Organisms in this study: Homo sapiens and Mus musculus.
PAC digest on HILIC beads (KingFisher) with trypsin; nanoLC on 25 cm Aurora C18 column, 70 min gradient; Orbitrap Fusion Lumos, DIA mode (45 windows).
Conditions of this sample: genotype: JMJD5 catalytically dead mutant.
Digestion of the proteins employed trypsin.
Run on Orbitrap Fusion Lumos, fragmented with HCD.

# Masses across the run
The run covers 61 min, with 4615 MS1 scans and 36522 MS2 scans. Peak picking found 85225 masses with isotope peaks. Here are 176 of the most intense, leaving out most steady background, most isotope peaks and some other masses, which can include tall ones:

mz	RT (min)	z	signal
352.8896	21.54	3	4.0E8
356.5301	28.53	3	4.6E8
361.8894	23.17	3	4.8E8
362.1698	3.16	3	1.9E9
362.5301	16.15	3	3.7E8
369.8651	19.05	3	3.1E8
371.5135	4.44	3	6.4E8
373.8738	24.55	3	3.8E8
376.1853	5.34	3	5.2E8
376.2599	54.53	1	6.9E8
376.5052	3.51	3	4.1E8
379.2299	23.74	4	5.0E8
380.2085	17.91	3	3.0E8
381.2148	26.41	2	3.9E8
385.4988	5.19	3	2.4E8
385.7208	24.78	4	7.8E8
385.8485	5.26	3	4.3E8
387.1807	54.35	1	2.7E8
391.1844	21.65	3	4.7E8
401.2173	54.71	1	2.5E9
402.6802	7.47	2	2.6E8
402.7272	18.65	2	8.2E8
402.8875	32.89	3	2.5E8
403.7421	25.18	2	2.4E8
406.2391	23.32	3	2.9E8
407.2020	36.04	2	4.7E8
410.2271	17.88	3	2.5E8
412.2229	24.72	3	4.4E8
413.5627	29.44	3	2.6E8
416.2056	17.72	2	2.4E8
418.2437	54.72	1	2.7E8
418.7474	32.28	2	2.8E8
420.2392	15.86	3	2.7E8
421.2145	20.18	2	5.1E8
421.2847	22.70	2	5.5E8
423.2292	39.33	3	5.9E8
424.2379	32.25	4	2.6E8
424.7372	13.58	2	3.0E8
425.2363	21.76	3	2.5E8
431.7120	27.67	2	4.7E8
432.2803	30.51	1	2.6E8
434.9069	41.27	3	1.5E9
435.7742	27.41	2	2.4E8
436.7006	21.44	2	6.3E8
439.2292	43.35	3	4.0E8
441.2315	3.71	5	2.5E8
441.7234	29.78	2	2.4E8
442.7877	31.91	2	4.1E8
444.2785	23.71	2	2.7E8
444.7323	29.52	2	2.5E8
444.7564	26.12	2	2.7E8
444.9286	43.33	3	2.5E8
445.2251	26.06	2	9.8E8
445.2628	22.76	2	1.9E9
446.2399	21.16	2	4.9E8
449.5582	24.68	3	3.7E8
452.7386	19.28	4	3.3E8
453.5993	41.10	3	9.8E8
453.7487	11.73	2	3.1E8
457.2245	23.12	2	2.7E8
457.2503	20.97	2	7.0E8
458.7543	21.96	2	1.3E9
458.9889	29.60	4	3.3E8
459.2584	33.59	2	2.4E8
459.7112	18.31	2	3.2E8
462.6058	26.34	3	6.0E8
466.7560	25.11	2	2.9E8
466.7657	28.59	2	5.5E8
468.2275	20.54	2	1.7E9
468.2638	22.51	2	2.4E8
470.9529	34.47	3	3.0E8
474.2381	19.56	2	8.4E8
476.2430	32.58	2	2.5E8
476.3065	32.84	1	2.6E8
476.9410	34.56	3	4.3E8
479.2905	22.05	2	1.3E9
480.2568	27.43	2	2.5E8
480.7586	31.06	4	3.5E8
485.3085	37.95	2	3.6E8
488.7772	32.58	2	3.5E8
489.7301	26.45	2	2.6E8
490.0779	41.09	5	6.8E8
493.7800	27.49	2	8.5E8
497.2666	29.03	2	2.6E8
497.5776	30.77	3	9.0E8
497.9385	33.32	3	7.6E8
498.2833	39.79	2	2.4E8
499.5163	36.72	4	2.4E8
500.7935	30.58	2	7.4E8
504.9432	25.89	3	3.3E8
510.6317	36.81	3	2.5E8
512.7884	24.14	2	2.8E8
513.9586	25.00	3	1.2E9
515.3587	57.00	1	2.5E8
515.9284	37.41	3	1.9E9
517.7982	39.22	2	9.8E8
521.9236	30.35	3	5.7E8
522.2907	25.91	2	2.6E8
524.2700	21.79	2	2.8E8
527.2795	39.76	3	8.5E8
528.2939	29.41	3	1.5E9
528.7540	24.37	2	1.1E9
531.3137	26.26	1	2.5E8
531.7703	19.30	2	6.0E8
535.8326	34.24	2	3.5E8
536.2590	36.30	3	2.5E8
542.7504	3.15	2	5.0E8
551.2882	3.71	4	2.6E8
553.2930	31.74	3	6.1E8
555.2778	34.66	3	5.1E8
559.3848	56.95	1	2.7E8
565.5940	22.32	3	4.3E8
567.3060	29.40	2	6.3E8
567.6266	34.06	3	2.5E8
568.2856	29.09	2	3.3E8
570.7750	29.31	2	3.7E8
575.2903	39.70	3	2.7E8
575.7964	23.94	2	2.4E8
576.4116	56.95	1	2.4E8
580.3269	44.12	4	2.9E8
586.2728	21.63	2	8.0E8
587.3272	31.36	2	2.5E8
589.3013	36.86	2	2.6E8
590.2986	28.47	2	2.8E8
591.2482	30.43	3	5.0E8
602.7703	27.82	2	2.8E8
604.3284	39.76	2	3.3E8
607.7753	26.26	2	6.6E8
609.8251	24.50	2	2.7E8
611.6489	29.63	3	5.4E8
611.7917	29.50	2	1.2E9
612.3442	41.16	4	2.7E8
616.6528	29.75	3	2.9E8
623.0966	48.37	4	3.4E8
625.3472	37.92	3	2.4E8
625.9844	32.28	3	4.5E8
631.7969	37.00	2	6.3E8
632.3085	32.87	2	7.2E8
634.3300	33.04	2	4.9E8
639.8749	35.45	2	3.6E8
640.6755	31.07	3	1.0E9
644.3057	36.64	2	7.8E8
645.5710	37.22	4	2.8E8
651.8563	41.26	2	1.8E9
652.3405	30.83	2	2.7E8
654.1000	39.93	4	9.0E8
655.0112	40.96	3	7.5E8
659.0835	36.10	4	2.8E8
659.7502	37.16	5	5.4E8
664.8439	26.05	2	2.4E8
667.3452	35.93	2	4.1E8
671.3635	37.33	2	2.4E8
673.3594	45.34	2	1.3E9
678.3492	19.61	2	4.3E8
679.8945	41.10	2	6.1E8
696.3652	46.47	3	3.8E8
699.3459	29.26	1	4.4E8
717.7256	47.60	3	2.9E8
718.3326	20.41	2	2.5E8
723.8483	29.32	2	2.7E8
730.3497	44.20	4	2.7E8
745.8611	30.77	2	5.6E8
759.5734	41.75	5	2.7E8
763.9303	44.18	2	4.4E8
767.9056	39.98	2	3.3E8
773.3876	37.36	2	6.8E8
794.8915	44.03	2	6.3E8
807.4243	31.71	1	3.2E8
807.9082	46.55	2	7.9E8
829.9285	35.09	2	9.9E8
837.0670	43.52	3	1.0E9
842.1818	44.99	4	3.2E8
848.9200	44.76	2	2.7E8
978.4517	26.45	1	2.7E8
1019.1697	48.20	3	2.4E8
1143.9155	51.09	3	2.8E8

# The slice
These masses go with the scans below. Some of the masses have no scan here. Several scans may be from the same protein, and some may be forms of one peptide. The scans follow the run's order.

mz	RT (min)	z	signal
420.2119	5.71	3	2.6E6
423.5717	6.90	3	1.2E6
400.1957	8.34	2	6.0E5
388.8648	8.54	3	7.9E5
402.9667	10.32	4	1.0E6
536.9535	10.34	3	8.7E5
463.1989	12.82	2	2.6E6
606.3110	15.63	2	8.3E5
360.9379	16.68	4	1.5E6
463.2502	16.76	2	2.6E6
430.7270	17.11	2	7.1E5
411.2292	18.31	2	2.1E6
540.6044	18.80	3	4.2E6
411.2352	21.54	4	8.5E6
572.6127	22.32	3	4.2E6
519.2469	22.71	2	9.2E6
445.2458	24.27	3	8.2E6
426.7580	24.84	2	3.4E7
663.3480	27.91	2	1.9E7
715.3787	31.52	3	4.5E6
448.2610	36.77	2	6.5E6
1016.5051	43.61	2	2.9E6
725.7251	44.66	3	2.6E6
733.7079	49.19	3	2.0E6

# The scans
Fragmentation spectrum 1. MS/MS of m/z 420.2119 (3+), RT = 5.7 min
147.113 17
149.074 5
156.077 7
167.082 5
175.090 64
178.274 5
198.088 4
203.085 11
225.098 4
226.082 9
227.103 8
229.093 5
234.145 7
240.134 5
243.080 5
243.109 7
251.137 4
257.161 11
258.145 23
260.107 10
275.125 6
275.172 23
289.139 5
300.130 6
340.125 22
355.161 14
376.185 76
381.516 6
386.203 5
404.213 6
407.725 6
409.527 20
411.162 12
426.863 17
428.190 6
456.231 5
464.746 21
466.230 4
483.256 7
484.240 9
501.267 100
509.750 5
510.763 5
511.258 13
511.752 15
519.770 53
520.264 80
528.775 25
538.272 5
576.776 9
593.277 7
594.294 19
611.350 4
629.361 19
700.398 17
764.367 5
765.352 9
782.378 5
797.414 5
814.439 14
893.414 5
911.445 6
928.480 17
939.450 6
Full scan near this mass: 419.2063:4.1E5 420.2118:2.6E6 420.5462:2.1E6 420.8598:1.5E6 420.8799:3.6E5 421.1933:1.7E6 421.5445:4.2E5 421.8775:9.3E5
Identified fragments: y1 at 147.113; y2 at 275.172; y3 at 404.213; y4 at 501.267; y4(2+) at 251.137; y5 at 629.361; y6 at 700.398; y7 at 814.439; y7(2+) at 407.725; y8 at 928.480; y8(2+) at 464.746; y9(2+) at 528.775; y10(2+) at 594.294; b2 at 203.085; y2-18 at 257.161; y2-17 at 258.145; y3-18 at 386.203; y4-18 at 483.256; y4-17 at 484.240; y5-18 at 611.350; y7-17 at 797.414; y8-17(2+) at 456.231; y9-18(2+) at 519.770; y9-17(2+) at 520.264; a2 at 175.090; internal-PE at 227.103; internal-NN at 229.093; internal-QN at 243.109; internal-MQ at 260.107; internal-NNA at 300.130; internal-PEQ at 355.161; internal-QNNA at 428.190
Peptide call: AMQNNAKPEQK
Assignment confidence: firm

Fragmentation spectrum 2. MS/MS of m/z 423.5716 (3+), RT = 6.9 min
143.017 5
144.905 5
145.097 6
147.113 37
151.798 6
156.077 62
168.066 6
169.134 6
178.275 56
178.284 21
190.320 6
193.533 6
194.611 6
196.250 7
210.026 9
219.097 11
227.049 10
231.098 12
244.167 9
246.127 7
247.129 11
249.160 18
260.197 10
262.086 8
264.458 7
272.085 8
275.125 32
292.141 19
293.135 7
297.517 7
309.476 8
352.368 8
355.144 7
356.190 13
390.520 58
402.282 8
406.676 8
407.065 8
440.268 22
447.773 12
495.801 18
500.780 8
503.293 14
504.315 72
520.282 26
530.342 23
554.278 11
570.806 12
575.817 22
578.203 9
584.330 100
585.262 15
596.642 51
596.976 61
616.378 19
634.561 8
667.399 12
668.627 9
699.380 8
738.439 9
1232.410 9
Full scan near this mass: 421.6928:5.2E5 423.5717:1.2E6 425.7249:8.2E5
Identified fragments: y1 at 147.113; y3 at 402.282; y4 at 530.342; y5 at 667.399; y6 at 738.439; y7(2+) at 447.773; y8(2+) at 504.315; y9(2+) at 584.330; b2 at 262.086; y8-17(2+) at 495.801; y9-17(2+) at 575.817
Peptide call: TC(cam)IRAHQRVK
Assignment confidence: firm

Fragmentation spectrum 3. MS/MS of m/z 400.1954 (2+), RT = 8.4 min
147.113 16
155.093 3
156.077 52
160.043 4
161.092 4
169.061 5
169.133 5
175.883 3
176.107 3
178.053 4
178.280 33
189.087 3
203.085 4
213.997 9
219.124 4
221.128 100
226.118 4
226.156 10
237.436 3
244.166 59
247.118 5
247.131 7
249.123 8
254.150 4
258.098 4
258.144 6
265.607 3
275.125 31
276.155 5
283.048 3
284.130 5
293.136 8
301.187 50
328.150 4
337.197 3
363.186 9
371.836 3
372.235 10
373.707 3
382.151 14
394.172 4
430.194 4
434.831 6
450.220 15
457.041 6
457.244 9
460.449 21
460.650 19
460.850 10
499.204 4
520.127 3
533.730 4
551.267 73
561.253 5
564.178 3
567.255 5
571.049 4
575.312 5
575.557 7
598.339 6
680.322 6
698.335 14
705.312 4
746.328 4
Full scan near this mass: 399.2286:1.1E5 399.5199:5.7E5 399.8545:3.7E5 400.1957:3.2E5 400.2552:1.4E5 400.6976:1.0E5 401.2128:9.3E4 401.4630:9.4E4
Identified fragments: y1 at 147.113; y2 at 276.155; y3 at 363.186; y4 at 450.220; y5 at 551.267; y6 at 698.335; b2 at 249.123; y2-18 at 258.144; y6-18 at 680.322; a2 at 221.128
Peptide call: TFTSSEK
Assignment confidence: firm

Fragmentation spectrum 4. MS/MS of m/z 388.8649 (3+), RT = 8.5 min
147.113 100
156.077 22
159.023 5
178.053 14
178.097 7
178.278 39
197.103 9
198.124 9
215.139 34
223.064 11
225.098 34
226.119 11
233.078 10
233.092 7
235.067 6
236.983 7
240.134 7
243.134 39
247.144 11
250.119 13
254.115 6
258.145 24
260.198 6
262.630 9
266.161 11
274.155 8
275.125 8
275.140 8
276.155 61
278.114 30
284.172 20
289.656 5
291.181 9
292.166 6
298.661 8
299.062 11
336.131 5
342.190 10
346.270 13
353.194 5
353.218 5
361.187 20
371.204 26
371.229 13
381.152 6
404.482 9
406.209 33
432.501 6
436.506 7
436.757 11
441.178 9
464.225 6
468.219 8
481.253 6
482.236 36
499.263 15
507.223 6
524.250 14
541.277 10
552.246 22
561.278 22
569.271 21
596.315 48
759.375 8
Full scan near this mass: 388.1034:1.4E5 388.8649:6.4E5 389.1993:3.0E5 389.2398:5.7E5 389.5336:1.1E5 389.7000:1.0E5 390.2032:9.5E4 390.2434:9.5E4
Identified fragments: y1 at 147.113; y2 at 284.172; y3 at 371.204; y4 at 499.263; y5 at 596.315; y5(2+) at 298.661; y6 at 759.375; b2 at 292.166; b3 at 406.209; b4 at 569.271; y2-18 at 266.161; y3-18 at 353.194; y4-18 at 481.253; y4-17 at 482.236; y5-18(2+) at 289.656; b2-18 at 274.155; b2-17 at 275.140; b4-17 at 552.246; a4 at 541.277; internal-YNY at 441.178
Peptide call: KYNYPQSHK
Assignment confidence: firm

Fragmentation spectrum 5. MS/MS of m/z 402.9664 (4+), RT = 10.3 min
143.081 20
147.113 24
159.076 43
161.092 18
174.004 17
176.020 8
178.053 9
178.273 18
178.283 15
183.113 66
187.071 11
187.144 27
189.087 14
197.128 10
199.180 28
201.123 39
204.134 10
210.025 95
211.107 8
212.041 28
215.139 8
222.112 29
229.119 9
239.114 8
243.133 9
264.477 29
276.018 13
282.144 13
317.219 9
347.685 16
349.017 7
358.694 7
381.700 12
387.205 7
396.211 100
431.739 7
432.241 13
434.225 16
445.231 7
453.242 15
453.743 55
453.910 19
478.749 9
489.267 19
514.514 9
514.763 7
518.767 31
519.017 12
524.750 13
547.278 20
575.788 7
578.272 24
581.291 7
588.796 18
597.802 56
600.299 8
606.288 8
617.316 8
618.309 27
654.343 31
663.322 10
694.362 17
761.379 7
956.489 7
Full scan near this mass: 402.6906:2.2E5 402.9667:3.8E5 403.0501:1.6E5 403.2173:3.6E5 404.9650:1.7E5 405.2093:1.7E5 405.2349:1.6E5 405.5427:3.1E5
Identified fragments: y1 at 147.113; y4 at 434.225; y8 at 956.489; y8(2+) at 478.749; y9(2+) at 547.278; y10(2+) at 597.802; y11(2+) at 654.343; b2 at 189.087; y10-18(2+) at 588.796; a2 at 161.092
Peptide call: STLITHQRTHTGEK
Assignment confidence: good

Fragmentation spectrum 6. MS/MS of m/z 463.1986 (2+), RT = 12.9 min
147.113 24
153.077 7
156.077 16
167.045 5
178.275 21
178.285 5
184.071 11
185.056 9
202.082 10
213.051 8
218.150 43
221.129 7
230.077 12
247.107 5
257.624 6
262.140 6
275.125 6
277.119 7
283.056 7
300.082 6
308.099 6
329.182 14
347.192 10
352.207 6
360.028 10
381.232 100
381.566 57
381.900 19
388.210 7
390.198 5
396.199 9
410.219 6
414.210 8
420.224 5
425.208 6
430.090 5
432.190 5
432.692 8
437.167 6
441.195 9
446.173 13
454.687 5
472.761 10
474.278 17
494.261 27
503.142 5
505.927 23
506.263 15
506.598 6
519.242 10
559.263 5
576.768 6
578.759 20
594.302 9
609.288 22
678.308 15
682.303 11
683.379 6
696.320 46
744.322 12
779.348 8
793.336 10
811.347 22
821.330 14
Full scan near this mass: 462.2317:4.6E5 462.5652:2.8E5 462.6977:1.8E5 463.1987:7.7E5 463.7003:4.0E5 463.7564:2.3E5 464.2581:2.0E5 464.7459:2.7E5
Identified fragments: y1 at 147.113; y2 at 218.150; y3 at 347.192; y4 at 494.261; y5 at 609.288; y6 at 696.320; y7 at 811.347; b2 at 230.077; y3-18 at 329.182; y6-18 at 678.308; y7-18 at 793.336; b2-17 at 213.051; b3-17 at 300.082; a2 at 202.082; prec-17(2+) at 454.687
Peptide call: NDSDFEAK
Assignment confidence: firm

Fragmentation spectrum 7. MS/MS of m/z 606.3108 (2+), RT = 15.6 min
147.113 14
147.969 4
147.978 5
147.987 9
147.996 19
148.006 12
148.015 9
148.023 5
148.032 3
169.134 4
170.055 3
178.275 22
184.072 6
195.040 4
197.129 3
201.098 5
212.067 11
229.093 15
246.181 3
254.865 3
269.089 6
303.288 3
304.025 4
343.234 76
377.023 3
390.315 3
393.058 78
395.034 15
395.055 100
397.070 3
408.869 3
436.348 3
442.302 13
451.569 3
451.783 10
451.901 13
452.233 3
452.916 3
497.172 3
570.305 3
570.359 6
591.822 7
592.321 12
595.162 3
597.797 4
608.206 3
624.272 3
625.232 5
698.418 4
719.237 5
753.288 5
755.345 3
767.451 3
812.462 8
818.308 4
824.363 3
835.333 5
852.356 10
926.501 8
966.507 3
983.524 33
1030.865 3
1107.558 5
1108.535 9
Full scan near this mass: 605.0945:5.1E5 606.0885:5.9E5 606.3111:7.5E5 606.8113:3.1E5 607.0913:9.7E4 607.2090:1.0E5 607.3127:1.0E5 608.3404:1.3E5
Identified fragments: y1 at 147.113; y2 at 246.181; y3 at 343.234; y4 at 442.302; y5 at 570.359; y6 at 698.418; y7 at 812.462; y8 at 926.501; y9 at 983.524; b2 at 229.093; y9-17 at 966.507; b2-17 at 212.067; b3-17 at 269.089; b5-17 at 497.172; b6-17 at 625.232; b7-17 at 753.288; b8-17 at 852.356; a2 at 201.098; prec-17(2+) at 597.797
Peptide call: NNGNNQQVPVK
Assignment confidence: firm

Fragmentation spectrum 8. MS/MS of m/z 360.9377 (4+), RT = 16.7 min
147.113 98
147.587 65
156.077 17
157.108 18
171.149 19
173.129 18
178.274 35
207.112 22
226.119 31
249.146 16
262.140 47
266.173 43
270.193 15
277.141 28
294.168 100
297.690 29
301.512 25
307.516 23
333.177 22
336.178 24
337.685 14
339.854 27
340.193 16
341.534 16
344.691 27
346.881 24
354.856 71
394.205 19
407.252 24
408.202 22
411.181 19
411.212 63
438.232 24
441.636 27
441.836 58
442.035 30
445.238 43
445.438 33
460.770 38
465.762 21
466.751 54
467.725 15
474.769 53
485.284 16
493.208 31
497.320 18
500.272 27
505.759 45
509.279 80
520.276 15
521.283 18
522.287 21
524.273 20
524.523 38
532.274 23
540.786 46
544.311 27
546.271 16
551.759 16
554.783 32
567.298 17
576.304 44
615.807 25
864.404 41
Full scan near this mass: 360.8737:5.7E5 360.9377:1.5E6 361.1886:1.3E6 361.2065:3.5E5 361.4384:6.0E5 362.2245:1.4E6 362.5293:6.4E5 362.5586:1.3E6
Identified fragments: y1 at 147.113; y2 at 262.140; y3 at 333.177; y4 at 493.208; y8(2+) at 505.759; b2 at 294.168; b2(2+) at 147.587; b4 at 532.274; b5(2+) at 344.691; b7(2+) at 474.769; b8(2+) at 554.783; b2-17 at 277.141; b3-18(2+) at 207.112; b5-17(2+) at 336.178; b7-18(2+) at 465.762; b8-17(2+) at 546.271; a2 at 266.173
Peptide call: RHHTRLFC(cam)ADK
Assignment confidence: firm

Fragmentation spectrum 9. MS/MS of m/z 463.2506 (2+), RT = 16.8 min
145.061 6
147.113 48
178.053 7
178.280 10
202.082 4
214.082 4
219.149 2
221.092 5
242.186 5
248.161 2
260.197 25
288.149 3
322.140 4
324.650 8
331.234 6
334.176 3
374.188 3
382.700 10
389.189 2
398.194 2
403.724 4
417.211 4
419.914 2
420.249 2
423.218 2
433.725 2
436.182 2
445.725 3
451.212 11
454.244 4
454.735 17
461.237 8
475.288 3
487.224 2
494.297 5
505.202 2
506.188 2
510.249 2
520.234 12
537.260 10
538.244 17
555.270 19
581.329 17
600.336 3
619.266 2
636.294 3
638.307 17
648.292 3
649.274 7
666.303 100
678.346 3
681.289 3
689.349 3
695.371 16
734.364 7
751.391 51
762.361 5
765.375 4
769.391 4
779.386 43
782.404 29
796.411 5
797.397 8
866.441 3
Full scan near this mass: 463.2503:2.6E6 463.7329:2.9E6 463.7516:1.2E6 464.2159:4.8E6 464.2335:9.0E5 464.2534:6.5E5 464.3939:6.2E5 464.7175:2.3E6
Identified fragments: y1 at 147.113; y2 at 260.197; y4 at 475.288; y6 at 769.391; b2 at 288.149; b3 at 451.212; b4 at 538.244; b5 at 666.303; b6 at 779.386; y2-18 at 242.186; b4-18 at 520.234; b5-18 at 648.292; b5-17 at 649.274; b5-18(2+) at 324.650; b6-17 at 762.361; a3 at 423.218; a4 at 510.249; a5 at 638.307; a6 at 751.391; prec-18(2+) at 454.244; prec-17(2+) at 454.735
Peptide call: RMYSQLK
Assignment confidence: firm
Probably co-isolated: GSSNSYAIK (2+), giving b2 at 145.061; y3 at 331.234; y4 at 494.297; y5 at 581.329; y6 at 695.371; y7 at 782.404

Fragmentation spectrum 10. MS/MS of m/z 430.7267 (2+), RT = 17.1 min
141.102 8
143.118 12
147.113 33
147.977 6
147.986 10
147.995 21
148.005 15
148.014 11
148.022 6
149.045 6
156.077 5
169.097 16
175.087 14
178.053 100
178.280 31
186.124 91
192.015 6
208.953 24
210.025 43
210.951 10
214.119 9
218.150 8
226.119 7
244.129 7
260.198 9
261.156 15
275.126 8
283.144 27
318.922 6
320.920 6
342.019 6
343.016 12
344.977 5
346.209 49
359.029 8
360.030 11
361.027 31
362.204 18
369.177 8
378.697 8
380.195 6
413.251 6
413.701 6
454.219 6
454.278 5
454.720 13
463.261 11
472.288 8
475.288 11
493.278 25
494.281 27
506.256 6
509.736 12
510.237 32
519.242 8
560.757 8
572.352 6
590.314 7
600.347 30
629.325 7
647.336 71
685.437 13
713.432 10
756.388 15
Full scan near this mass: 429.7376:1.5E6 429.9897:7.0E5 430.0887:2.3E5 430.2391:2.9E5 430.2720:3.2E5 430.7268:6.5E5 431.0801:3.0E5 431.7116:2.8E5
Identified fragments: y1 at 147.113; y2 at 261.156; y3 at 362.204; y4 at 475.288; y5 at 590.314; y6 at 647.336; b2 at 214.119; y2-17 at 244.129; y6-18 at 629.325; a2 at 186.124
Peptide call: NVGDITNK
Assignment confidence: firm

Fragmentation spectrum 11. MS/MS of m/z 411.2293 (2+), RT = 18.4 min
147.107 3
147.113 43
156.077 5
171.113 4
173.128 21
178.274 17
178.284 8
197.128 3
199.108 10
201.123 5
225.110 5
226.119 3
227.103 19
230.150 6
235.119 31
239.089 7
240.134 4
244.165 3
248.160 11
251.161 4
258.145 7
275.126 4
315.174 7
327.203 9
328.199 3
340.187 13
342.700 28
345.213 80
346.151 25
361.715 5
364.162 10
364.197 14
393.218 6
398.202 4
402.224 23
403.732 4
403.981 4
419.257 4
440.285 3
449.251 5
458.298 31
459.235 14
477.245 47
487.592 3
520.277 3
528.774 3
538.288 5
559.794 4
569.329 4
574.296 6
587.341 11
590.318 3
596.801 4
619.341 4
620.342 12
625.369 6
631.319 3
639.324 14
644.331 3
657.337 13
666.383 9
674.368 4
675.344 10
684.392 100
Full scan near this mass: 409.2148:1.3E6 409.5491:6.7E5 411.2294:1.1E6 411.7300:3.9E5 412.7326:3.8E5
Identified fragments: y1 at 147.113; y2 at 248.160; y3 at 345.213; y4 at 458.298; y5 at 587.341; y6 at 684.392; y6(2+) at 342.700; b2 at 235.119; b3 at 364.162; b4 at 477.245; b5 at 574.296; b6 at 675.344; y2-18 at 230.150; y3-18 at 327.203; y4-18 at 440.285; y5-18 at 569.329; y6-18 at 666.383; b3-18 at 346.151; b4-18 at 459.235; b6-18 at 657.337; a4 at 449.251; prec-18(2+) at 402.224; internal-PT-28 at 171.113; internal-PT at 199.108; internal-PE at 227.103; internal-PEL at 340.187; internal-PELPT at 538.288
Peptide call: HPELPTK
Assignment confidence: firm

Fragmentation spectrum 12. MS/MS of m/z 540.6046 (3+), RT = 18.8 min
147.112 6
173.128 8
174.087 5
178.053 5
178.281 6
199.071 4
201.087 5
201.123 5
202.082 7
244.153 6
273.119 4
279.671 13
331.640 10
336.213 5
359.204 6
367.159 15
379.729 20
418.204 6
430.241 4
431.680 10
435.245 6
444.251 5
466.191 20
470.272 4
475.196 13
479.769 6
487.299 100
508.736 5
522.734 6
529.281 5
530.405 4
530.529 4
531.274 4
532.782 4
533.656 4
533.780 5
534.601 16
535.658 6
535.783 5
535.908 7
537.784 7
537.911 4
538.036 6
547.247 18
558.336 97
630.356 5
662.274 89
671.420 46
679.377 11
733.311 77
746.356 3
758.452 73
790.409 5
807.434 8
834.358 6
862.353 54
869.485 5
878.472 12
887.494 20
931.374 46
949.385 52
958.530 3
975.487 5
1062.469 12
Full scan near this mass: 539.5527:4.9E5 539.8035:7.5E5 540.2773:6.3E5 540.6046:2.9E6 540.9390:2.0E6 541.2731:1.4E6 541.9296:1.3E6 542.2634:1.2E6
Identified fragments: y1 at 147.112; y4 at 487.299; y4(2+) at 244.153; y5 at 558.336; y5(2+) at 279.671; y6 at 671.420; y6(2+) at 336.213; y7 at 758.452; y7(2+) at 379.729; y8 at 887.494; y8(2+) at 444.251; y9 at 958.530; y9(2+) at 479.769; b4 at 418.204; b5 at 547.247; b6 at 662.274; b6(2+) at 331.640; b7 at 733.311; b7(2+) at 367.159; b8 at 862.353; b8(2+) at 431.680; b9 at 949.385; b9(2+) at 475.196; b10 at 1062.469; y4-17 at 470.272; y8-18 at 869.485; y8-18(2+) at 435.245; b9-18 at 931.374; b9-18(2+) at 466.191; b10-18(2+) at 522.734; a8 at 834.358; prec-18(3+) at 534.601; internal-SL-28 at 173.128; internal-AE at 201.087; internal-SL at 201.123
Peptide call: RSSSEDAESLAPRSK
Assignment confidence: firm

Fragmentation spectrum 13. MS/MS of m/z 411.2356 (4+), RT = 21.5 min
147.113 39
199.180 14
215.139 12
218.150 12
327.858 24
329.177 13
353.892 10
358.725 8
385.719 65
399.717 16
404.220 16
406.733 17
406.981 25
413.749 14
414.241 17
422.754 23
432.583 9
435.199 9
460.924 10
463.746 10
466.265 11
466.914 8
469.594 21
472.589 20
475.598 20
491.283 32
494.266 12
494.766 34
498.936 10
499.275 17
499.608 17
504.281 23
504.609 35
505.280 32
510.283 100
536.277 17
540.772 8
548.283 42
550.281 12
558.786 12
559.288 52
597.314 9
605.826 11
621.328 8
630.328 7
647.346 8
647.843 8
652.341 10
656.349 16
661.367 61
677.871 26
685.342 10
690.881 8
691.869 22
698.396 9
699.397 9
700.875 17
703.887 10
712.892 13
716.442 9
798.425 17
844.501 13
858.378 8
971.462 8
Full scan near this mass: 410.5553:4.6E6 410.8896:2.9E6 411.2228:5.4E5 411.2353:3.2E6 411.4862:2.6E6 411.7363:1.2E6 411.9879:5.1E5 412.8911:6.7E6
Identified fragments: y1 at 147.113; y2 at 218.150; y6 at 716.442; y6(2+) at 358.725; y7 at 844.501; y7(2+) at 422.754; y8(2+) at 491.283; y8(3+) at 327.858; y10(2+) at 630.328; y11(3+) at 472.589; y12(3+) at 510.283; b5 at 661.367; b6 at 798.425; b6(2+) at 399.717; b7(2+) at 463.746; b9(2+) at 605.826; b9(3+) at 404.220; b11(2+) at 712.892; b11(3+) at 475.598; b12(3+) at 499.275; y7-18(2+) at 413.749; y7-17(2+) at 414.241; y10-18(2+) at 621.328; b9-17(2+) at 597.314; b11-18(2+) at 703.887; a2 at 199.180; prec-18(4+) at 406.733; prec-17(4+) at 406.981; internal-LT at 215.139; internal-RYD at 435.199; internal-LRYD at 548.283; internal-HQQR at 550.281; b12(3+) isotope at 499.608
Peptide call: LLRYDHQQRLTAK
Assignment confidence: firm

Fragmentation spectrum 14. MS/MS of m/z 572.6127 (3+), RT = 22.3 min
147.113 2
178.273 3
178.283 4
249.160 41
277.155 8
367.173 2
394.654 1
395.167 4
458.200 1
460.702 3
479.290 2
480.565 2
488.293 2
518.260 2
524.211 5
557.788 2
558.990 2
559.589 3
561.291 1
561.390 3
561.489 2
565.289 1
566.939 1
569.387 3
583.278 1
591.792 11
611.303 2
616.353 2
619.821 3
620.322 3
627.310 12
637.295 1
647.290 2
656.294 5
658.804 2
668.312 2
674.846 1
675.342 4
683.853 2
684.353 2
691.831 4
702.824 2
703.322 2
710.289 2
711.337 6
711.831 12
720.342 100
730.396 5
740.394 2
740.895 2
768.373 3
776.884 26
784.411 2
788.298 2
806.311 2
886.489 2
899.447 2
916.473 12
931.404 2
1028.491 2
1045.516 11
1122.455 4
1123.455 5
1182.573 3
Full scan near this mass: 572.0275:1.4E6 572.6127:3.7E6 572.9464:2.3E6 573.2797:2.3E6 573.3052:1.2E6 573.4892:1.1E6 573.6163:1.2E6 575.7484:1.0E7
Identified fragments: y1 at 147.113; y4 at 488.293; y5 at 616.353; y6 at 730.396; y7 at 916.473; y8 at 1045.516; y9 at 1182.573; y9(2+) at 591.792; y10(2+) at 627.310; y11(2+) at 691.831; y12(2+) at 720.342; y12(3+) at 480.565; y13(2+) at 776.884; y13(3+) at 518.260; b2 at 277.155; y7-17 at 899.447; y8-17 at 1028.491; y9-17(2+) at 583.278; y12-18(2+) at 711.337; y12-17(2+) at 711.831; y13-17(2+) at 768.373; a2 at 249.160; prec-17(3+) at 566.939; internal-GEAH at 395.167
Peptide call: YLGEAHEWNQNRAK
Assignment confidence: firm

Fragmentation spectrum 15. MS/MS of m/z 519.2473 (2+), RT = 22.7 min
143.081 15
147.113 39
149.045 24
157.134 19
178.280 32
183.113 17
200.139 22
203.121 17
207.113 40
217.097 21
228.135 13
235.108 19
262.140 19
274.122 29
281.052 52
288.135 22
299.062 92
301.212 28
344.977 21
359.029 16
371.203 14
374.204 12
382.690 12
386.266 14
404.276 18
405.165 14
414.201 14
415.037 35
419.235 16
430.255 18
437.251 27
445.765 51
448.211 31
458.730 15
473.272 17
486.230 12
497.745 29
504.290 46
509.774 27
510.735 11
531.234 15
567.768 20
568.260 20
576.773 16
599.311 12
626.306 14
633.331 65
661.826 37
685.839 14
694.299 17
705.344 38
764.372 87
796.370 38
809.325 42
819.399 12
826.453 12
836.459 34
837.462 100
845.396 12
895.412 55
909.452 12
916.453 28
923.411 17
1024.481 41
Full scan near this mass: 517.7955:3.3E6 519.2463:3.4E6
Identified fragments: y1 at 147.113; y5 at 504.290; y6 at 633.331; y7 at 764.372; y7(2+) at 382.690; y8 at 895.412; y8(2+) at 448.211; b1 at 143.081; b2 at 274.122; b3 at 405.165; prec-17(2+) at 510.735
Peptide call: (carb)-VMMEGGRSK
Assignment confidence: fair

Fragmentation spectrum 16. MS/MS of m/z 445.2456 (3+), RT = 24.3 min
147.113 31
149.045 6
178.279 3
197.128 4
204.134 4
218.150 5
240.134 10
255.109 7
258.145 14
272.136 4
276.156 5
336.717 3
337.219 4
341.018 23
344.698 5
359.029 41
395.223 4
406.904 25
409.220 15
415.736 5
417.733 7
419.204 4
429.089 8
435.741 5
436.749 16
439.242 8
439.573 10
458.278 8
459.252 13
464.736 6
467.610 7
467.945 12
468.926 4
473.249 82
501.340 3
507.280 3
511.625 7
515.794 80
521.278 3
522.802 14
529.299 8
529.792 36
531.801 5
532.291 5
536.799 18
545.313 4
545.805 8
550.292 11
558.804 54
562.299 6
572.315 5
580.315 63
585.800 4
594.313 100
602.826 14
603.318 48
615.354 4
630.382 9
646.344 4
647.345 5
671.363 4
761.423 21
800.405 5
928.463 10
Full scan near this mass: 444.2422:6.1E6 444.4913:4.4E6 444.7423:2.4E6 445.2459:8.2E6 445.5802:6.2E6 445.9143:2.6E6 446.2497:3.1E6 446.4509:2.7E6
Identified fragments: y1 at 147.113; y2 at 276.156; y5 at 646.344; y8(2+) at 531.801; y9(3+) at 406.904; b2 at 272.136; b3 at 419.204; b4 at 532.291; b5(2+) at 344.698; b6(2+) at 409.220; b7(2+) at 473.249; b8(2+) at 529.792; b9(2+) at 594.313; y2-18 at 258.145; b2-17 at 255.109; b5-17 at 671.363; b6-17 at 800.405; b7-17 at 928.463; b7-17(2+) at 464.736; b8-17(2+) at 521.278; b9-17(2+) at 585.800; prec-18(3+) at 439.242; prec-17(3+) at 439.573
Peptide call: DRFLREQIEK
Assignment confidence: firm

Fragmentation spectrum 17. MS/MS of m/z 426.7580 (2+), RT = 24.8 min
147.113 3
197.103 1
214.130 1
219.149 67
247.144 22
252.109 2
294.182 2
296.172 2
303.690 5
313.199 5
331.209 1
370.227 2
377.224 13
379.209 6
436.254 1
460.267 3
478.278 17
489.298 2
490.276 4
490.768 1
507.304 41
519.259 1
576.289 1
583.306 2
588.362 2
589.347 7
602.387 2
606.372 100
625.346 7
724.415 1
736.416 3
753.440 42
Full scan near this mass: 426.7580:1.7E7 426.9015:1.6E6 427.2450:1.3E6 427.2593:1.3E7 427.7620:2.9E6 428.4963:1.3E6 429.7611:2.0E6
Identified fragments: y1 at 147.113; y2 at 294.182; y4 at 507.304; y5 at 606.372; y5(2+) at 303.690; y6 at 753.440; y6(2+) at 377.224; b2 at 247.144; y4-17 at 490.276; y5-17 at 589.347; y6-17 at 736.416; a2 at 219.149; internal-GR at 214.130; internal-VGR at 313.199; internal-FVGR at 460.267
Peptide call: VFVGRFK
Assignment confidence: firm

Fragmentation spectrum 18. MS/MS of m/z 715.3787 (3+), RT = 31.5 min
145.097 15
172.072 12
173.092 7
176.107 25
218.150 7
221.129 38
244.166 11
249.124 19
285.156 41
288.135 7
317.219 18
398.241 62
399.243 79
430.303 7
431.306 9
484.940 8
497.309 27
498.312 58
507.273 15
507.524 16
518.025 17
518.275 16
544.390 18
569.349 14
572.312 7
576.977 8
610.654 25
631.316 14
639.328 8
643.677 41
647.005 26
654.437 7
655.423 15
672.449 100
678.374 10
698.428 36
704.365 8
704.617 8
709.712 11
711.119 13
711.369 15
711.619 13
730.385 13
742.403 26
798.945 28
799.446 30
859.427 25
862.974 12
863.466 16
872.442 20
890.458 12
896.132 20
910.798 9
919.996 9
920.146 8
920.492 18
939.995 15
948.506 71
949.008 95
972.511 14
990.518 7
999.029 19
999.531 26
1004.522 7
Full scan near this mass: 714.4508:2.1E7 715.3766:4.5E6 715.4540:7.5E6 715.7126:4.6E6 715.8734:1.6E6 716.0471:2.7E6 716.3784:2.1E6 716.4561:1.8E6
Identified fragments: y5 at 631.316; y6 at 730.385; y7 at 859.427; y8 at 972.511; y11(2+) at 678.374; y12(2+) at 742.403; y13(2+) at 798.945; y14(2+) at 862.974; y15(2+) at 919.996; y16(2+) at 948.506; y17(2+) at 999.029; b2 at 249.124; y16-17(2+) at 939.995; b3-18 at 288.135; a2 at 221.129; y13(2+) isotope at 799.446; y15(2+) isotope at 920.492; y16(2+) isotope at 949.008; y17(2+) isotope at 999.531
Peptide call: FTGNQIQNRIIEVNQNQK
Assignment confidence: firm

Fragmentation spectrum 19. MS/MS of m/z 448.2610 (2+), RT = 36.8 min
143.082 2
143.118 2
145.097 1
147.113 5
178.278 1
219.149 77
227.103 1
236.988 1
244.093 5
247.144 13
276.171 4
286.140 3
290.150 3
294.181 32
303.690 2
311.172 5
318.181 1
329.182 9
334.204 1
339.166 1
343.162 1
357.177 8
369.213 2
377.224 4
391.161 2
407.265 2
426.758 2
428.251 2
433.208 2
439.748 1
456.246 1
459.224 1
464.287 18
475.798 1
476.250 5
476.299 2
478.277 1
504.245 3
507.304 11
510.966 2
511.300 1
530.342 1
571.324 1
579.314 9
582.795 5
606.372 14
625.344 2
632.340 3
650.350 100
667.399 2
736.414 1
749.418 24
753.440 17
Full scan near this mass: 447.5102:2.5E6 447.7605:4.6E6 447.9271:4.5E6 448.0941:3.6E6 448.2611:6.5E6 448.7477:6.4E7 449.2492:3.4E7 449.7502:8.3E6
Relative to scan 17, the neutral mass is about 43.01 Da heavier. The peaks in common include that scan's y1, y2, y4, y5, y5(2+), y6 and y6(2+). Shifted by that mass: that scan's b2 to 290.150.
Identified fragments: y1 at 147.113; y2 at 294.181; y4 at 507.304; y5 at 606.372; y5(2+) at 303.690; y6 at 753.440; y6(2+) at 377.224; b1 at 143.082; b2 at 290.150; y2-18 at 276.171; y6-17 at 736.414; prec-17(2+) at 439.748
Peptide call: (carb)-VFVGRFK
Assignment confidence: good

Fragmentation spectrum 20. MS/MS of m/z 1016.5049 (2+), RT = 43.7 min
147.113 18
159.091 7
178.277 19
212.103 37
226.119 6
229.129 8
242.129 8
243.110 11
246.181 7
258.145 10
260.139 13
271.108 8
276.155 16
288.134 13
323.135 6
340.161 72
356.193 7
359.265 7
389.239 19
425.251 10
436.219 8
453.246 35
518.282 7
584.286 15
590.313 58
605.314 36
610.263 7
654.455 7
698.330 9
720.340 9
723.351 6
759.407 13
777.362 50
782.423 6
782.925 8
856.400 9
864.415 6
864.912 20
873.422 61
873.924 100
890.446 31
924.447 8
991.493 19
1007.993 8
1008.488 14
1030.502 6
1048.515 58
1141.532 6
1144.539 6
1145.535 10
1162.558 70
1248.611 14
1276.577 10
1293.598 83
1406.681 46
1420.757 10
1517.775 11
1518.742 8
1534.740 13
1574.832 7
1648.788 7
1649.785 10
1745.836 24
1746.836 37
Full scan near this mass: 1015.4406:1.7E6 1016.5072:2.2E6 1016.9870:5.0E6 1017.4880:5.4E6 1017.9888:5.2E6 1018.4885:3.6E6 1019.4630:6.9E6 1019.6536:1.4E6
Identified fragments: y1 at 147.113; y2 at 246.181; y3 at 359.265; y6 at 654.455; prec-17(2+) at 1007.993; prec-17(2+) isotope at 1008.488
Peptide call: QENSGPPENYDFPVVIVK
Assignment confidence: speculative
Probably co-isolated: WTPNQLMNGTLGDSELEK (2+), giving y2 at 276.155; b2 at 288.134; y3 at 389.239; y4 at 518.282; y5 at 605.314; y6 at 720.340; y7 at 777.362; y8 at 890.446; y9 at 991.493; y10 at 1048.515; y11 at 1162.558; y12 at 1293.598; y13 at 1406.681; y14 at 1534.740; y15 at 1648.788; y16 at 1745.836

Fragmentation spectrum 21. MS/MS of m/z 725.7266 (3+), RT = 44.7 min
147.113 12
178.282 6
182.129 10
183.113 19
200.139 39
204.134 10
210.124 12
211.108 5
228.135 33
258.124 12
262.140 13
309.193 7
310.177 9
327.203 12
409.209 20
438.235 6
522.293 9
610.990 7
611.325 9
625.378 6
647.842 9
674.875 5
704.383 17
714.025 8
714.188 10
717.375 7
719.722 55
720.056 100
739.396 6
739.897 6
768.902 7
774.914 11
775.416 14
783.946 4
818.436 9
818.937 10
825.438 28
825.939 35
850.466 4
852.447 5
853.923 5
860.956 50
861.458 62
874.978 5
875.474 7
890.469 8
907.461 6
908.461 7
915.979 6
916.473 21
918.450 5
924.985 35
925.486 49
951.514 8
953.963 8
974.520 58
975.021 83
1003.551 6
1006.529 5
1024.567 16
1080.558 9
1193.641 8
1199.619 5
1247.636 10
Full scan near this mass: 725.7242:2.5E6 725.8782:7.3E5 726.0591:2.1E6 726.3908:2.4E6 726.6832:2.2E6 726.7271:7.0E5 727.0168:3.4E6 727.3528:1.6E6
Identified fragments: y1 at 147.113; y2 at 262.140; y3 at 409.209; y4 at 522.293; y11(2+) at 674.875; y12(2+) at 739.396; y13(2+) at 774.914; y14(2+) at 825.438; y15(2+) at 860.956; y16(2+) at 924.985; y17(2+) at 974.520; b2 at 228.135; b3 at 327.203; y15-17(2+) at 852.447; y16-18(2+) at 915.979; y16-17(2+) at 916.473; b2-18 at 210.124; b2-17 at 211.108; b3-18 at 309.193; b3-17 at 310.177; b4-17 at 438.235; b14-18(2+) at 768.902; b15-18(2+) at 818.436; b16-18(2+) at 874.978; b16-17(2+) at 875.474; a2 at 200.139; prec-18(3+) at 719.722; prec-17(3+) at 720.056; y12(2+) isotope at 739.897; y13(2+) isotope at 775.416; b15-18(2+) isotope at 818.937; y14(2+) isotope at 825.939; y15(2+) isotope at 861.458; y16(2+) isotope at 925.486; y17(2+) isotope at 975.021
Peptide call: QVVQATAEQMRLAQVIFDK
Assignment confidence: firm

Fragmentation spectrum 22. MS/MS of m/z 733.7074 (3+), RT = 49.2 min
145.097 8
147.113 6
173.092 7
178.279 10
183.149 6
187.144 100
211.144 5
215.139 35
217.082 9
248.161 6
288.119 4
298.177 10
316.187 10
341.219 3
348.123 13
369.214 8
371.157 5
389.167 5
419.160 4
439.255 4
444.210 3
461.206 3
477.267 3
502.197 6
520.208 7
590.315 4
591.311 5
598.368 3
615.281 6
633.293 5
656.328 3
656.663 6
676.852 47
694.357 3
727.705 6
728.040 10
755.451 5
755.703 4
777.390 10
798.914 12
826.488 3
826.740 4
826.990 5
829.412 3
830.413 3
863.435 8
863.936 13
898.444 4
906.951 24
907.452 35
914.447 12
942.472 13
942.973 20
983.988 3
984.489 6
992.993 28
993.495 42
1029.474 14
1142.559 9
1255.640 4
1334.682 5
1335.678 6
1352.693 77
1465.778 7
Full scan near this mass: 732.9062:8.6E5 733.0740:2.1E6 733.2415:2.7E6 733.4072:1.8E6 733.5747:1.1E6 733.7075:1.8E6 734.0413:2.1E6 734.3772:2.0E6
Identified fragments: y1 at 147.113; y2 at 248.161; y4 at 477.267; y5 at 591.311; y6 at 777.390; y7 at 914.447; y8 at 1029.474; y9 at 1142.559; y10 at 1255.640; y11 at 1352.693; y11(2+) at 676.852; y12 at 1465.778; y13(2+) at 798.914; y14(2+) at 863.435; y15(2+) at 906.951; y16(2+) at 942.472; y17(2+) at 992.993; b2 at 215.139; b3 at 316.187; y11-18 at 1334.682; y11-17 at 1335.678; y15-17(2+) at 898.444; y17-18(2+) at 983.988; y17-17(2+) at 984.489; b3-18 at 298.177; b4-18 at 369.214; b8-18 at 829.412; a2 at 187.144; prec-18(3+) at 727.705; prec-17(3+) at 728.040; internal-TA-28 at 145.097; internal-TA at 173.092; internal-LP-28 at 183.149; internal-LP at 211.144; internal-SE at 217.082; internal-ASE at 288.119; internal-SEM at 348.123; internal-TASE at 389.167; internal-ASEM at 419.160; internal-PLLD at 439.255; internal-SEML at 461.206; y14(2+) isotope at 863.936; y15(2+) isotope at 907.452; y16(2+) isotope at 942.973; y17(2+) isotope at 993.495
Peptide call: TLTASEMLPLLDHWNTQTK
Assignment confidence: firm

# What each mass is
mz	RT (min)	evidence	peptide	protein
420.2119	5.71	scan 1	AMQNNAKPEQK	ADRM1
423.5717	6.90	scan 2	TC(cam)IRAHQRVK	TRIM24
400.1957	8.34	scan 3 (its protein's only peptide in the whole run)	TFTSSEK	SLAIN1 (rests on one peptide)
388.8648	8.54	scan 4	KYNYPQSHK	N4BP2
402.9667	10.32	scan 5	STLITHQRTHTGEK	-
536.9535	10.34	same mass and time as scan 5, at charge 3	STLITHQRTHTGEK	-
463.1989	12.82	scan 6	NDSDFEAK	UBAP2
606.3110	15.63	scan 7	NNGNNQQVPVK	TMEM131L
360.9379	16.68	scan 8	RHHTRLFC(cam)ADK	AGO1 (or a close relative)
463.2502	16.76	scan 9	RMYSQLK	DNMBP
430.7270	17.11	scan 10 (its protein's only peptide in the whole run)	NVGDITNK	R3HCC1L (rests on one peptide)
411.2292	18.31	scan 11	HPELPTK	N4BP2
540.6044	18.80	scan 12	RSSSEDAESLAPRSK	LARP7
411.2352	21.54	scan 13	LLRYDHQQRLTAK	CSNK2A2
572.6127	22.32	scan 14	YLGEAHEWNQNRAK	N4BP2
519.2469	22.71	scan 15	(carb)-VMMEGGRSK (uncertain)	PABPC1 (or a close relative), if the peptide is right
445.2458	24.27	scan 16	DRFLREQIEK	LARP7
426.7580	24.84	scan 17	VFVGRFK	PABPC1 (or a close relative)
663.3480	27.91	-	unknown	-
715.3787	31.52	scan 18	FTGNQIQNRIIEVNQNQK	TRIM24
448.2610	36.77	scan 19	(carb)-VFVGRFK	PABPC1 (or a close relative)
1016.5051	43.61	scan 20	QENSGPPENYDFPVVIVK (only a guess)	TRIM24, if the peptide is right
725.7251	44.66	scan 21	QVVQATAEQMRLAQVIFDK	UBAP2
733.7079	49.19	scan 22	TLTASEMLPLLDHWNTQTK	N4BP2

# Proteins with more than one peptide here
- Scans 2 and 18: 2 peptides of Transcription intermediary factor 1-alpha (TRIM24, O15164). These scans cover residues 186-195 and 286-303 of its 1050 residues. Scan 20 may belong here too.
- Scans 4, 11, 14 and 22: 4 peptides of NEDD4-binding protein 2 (N4BP2, Q86UW6). These scans cover residues 331-337, 488-501, 818-826 and 1471-1489 of its 1770 residues.
- Scans 6 and 21: 2 peptides of Ubiquitin-associated protein 2 (UBAP2, Q5T6F2). These scans cover residues 30-56 of its 1119 residues.
- Scans 12 and 16: 2 peptides of La-related protein 7 (LARP7, Q4G0J3). These scans cover residues 54-63 and 297-311 of its 582 residues.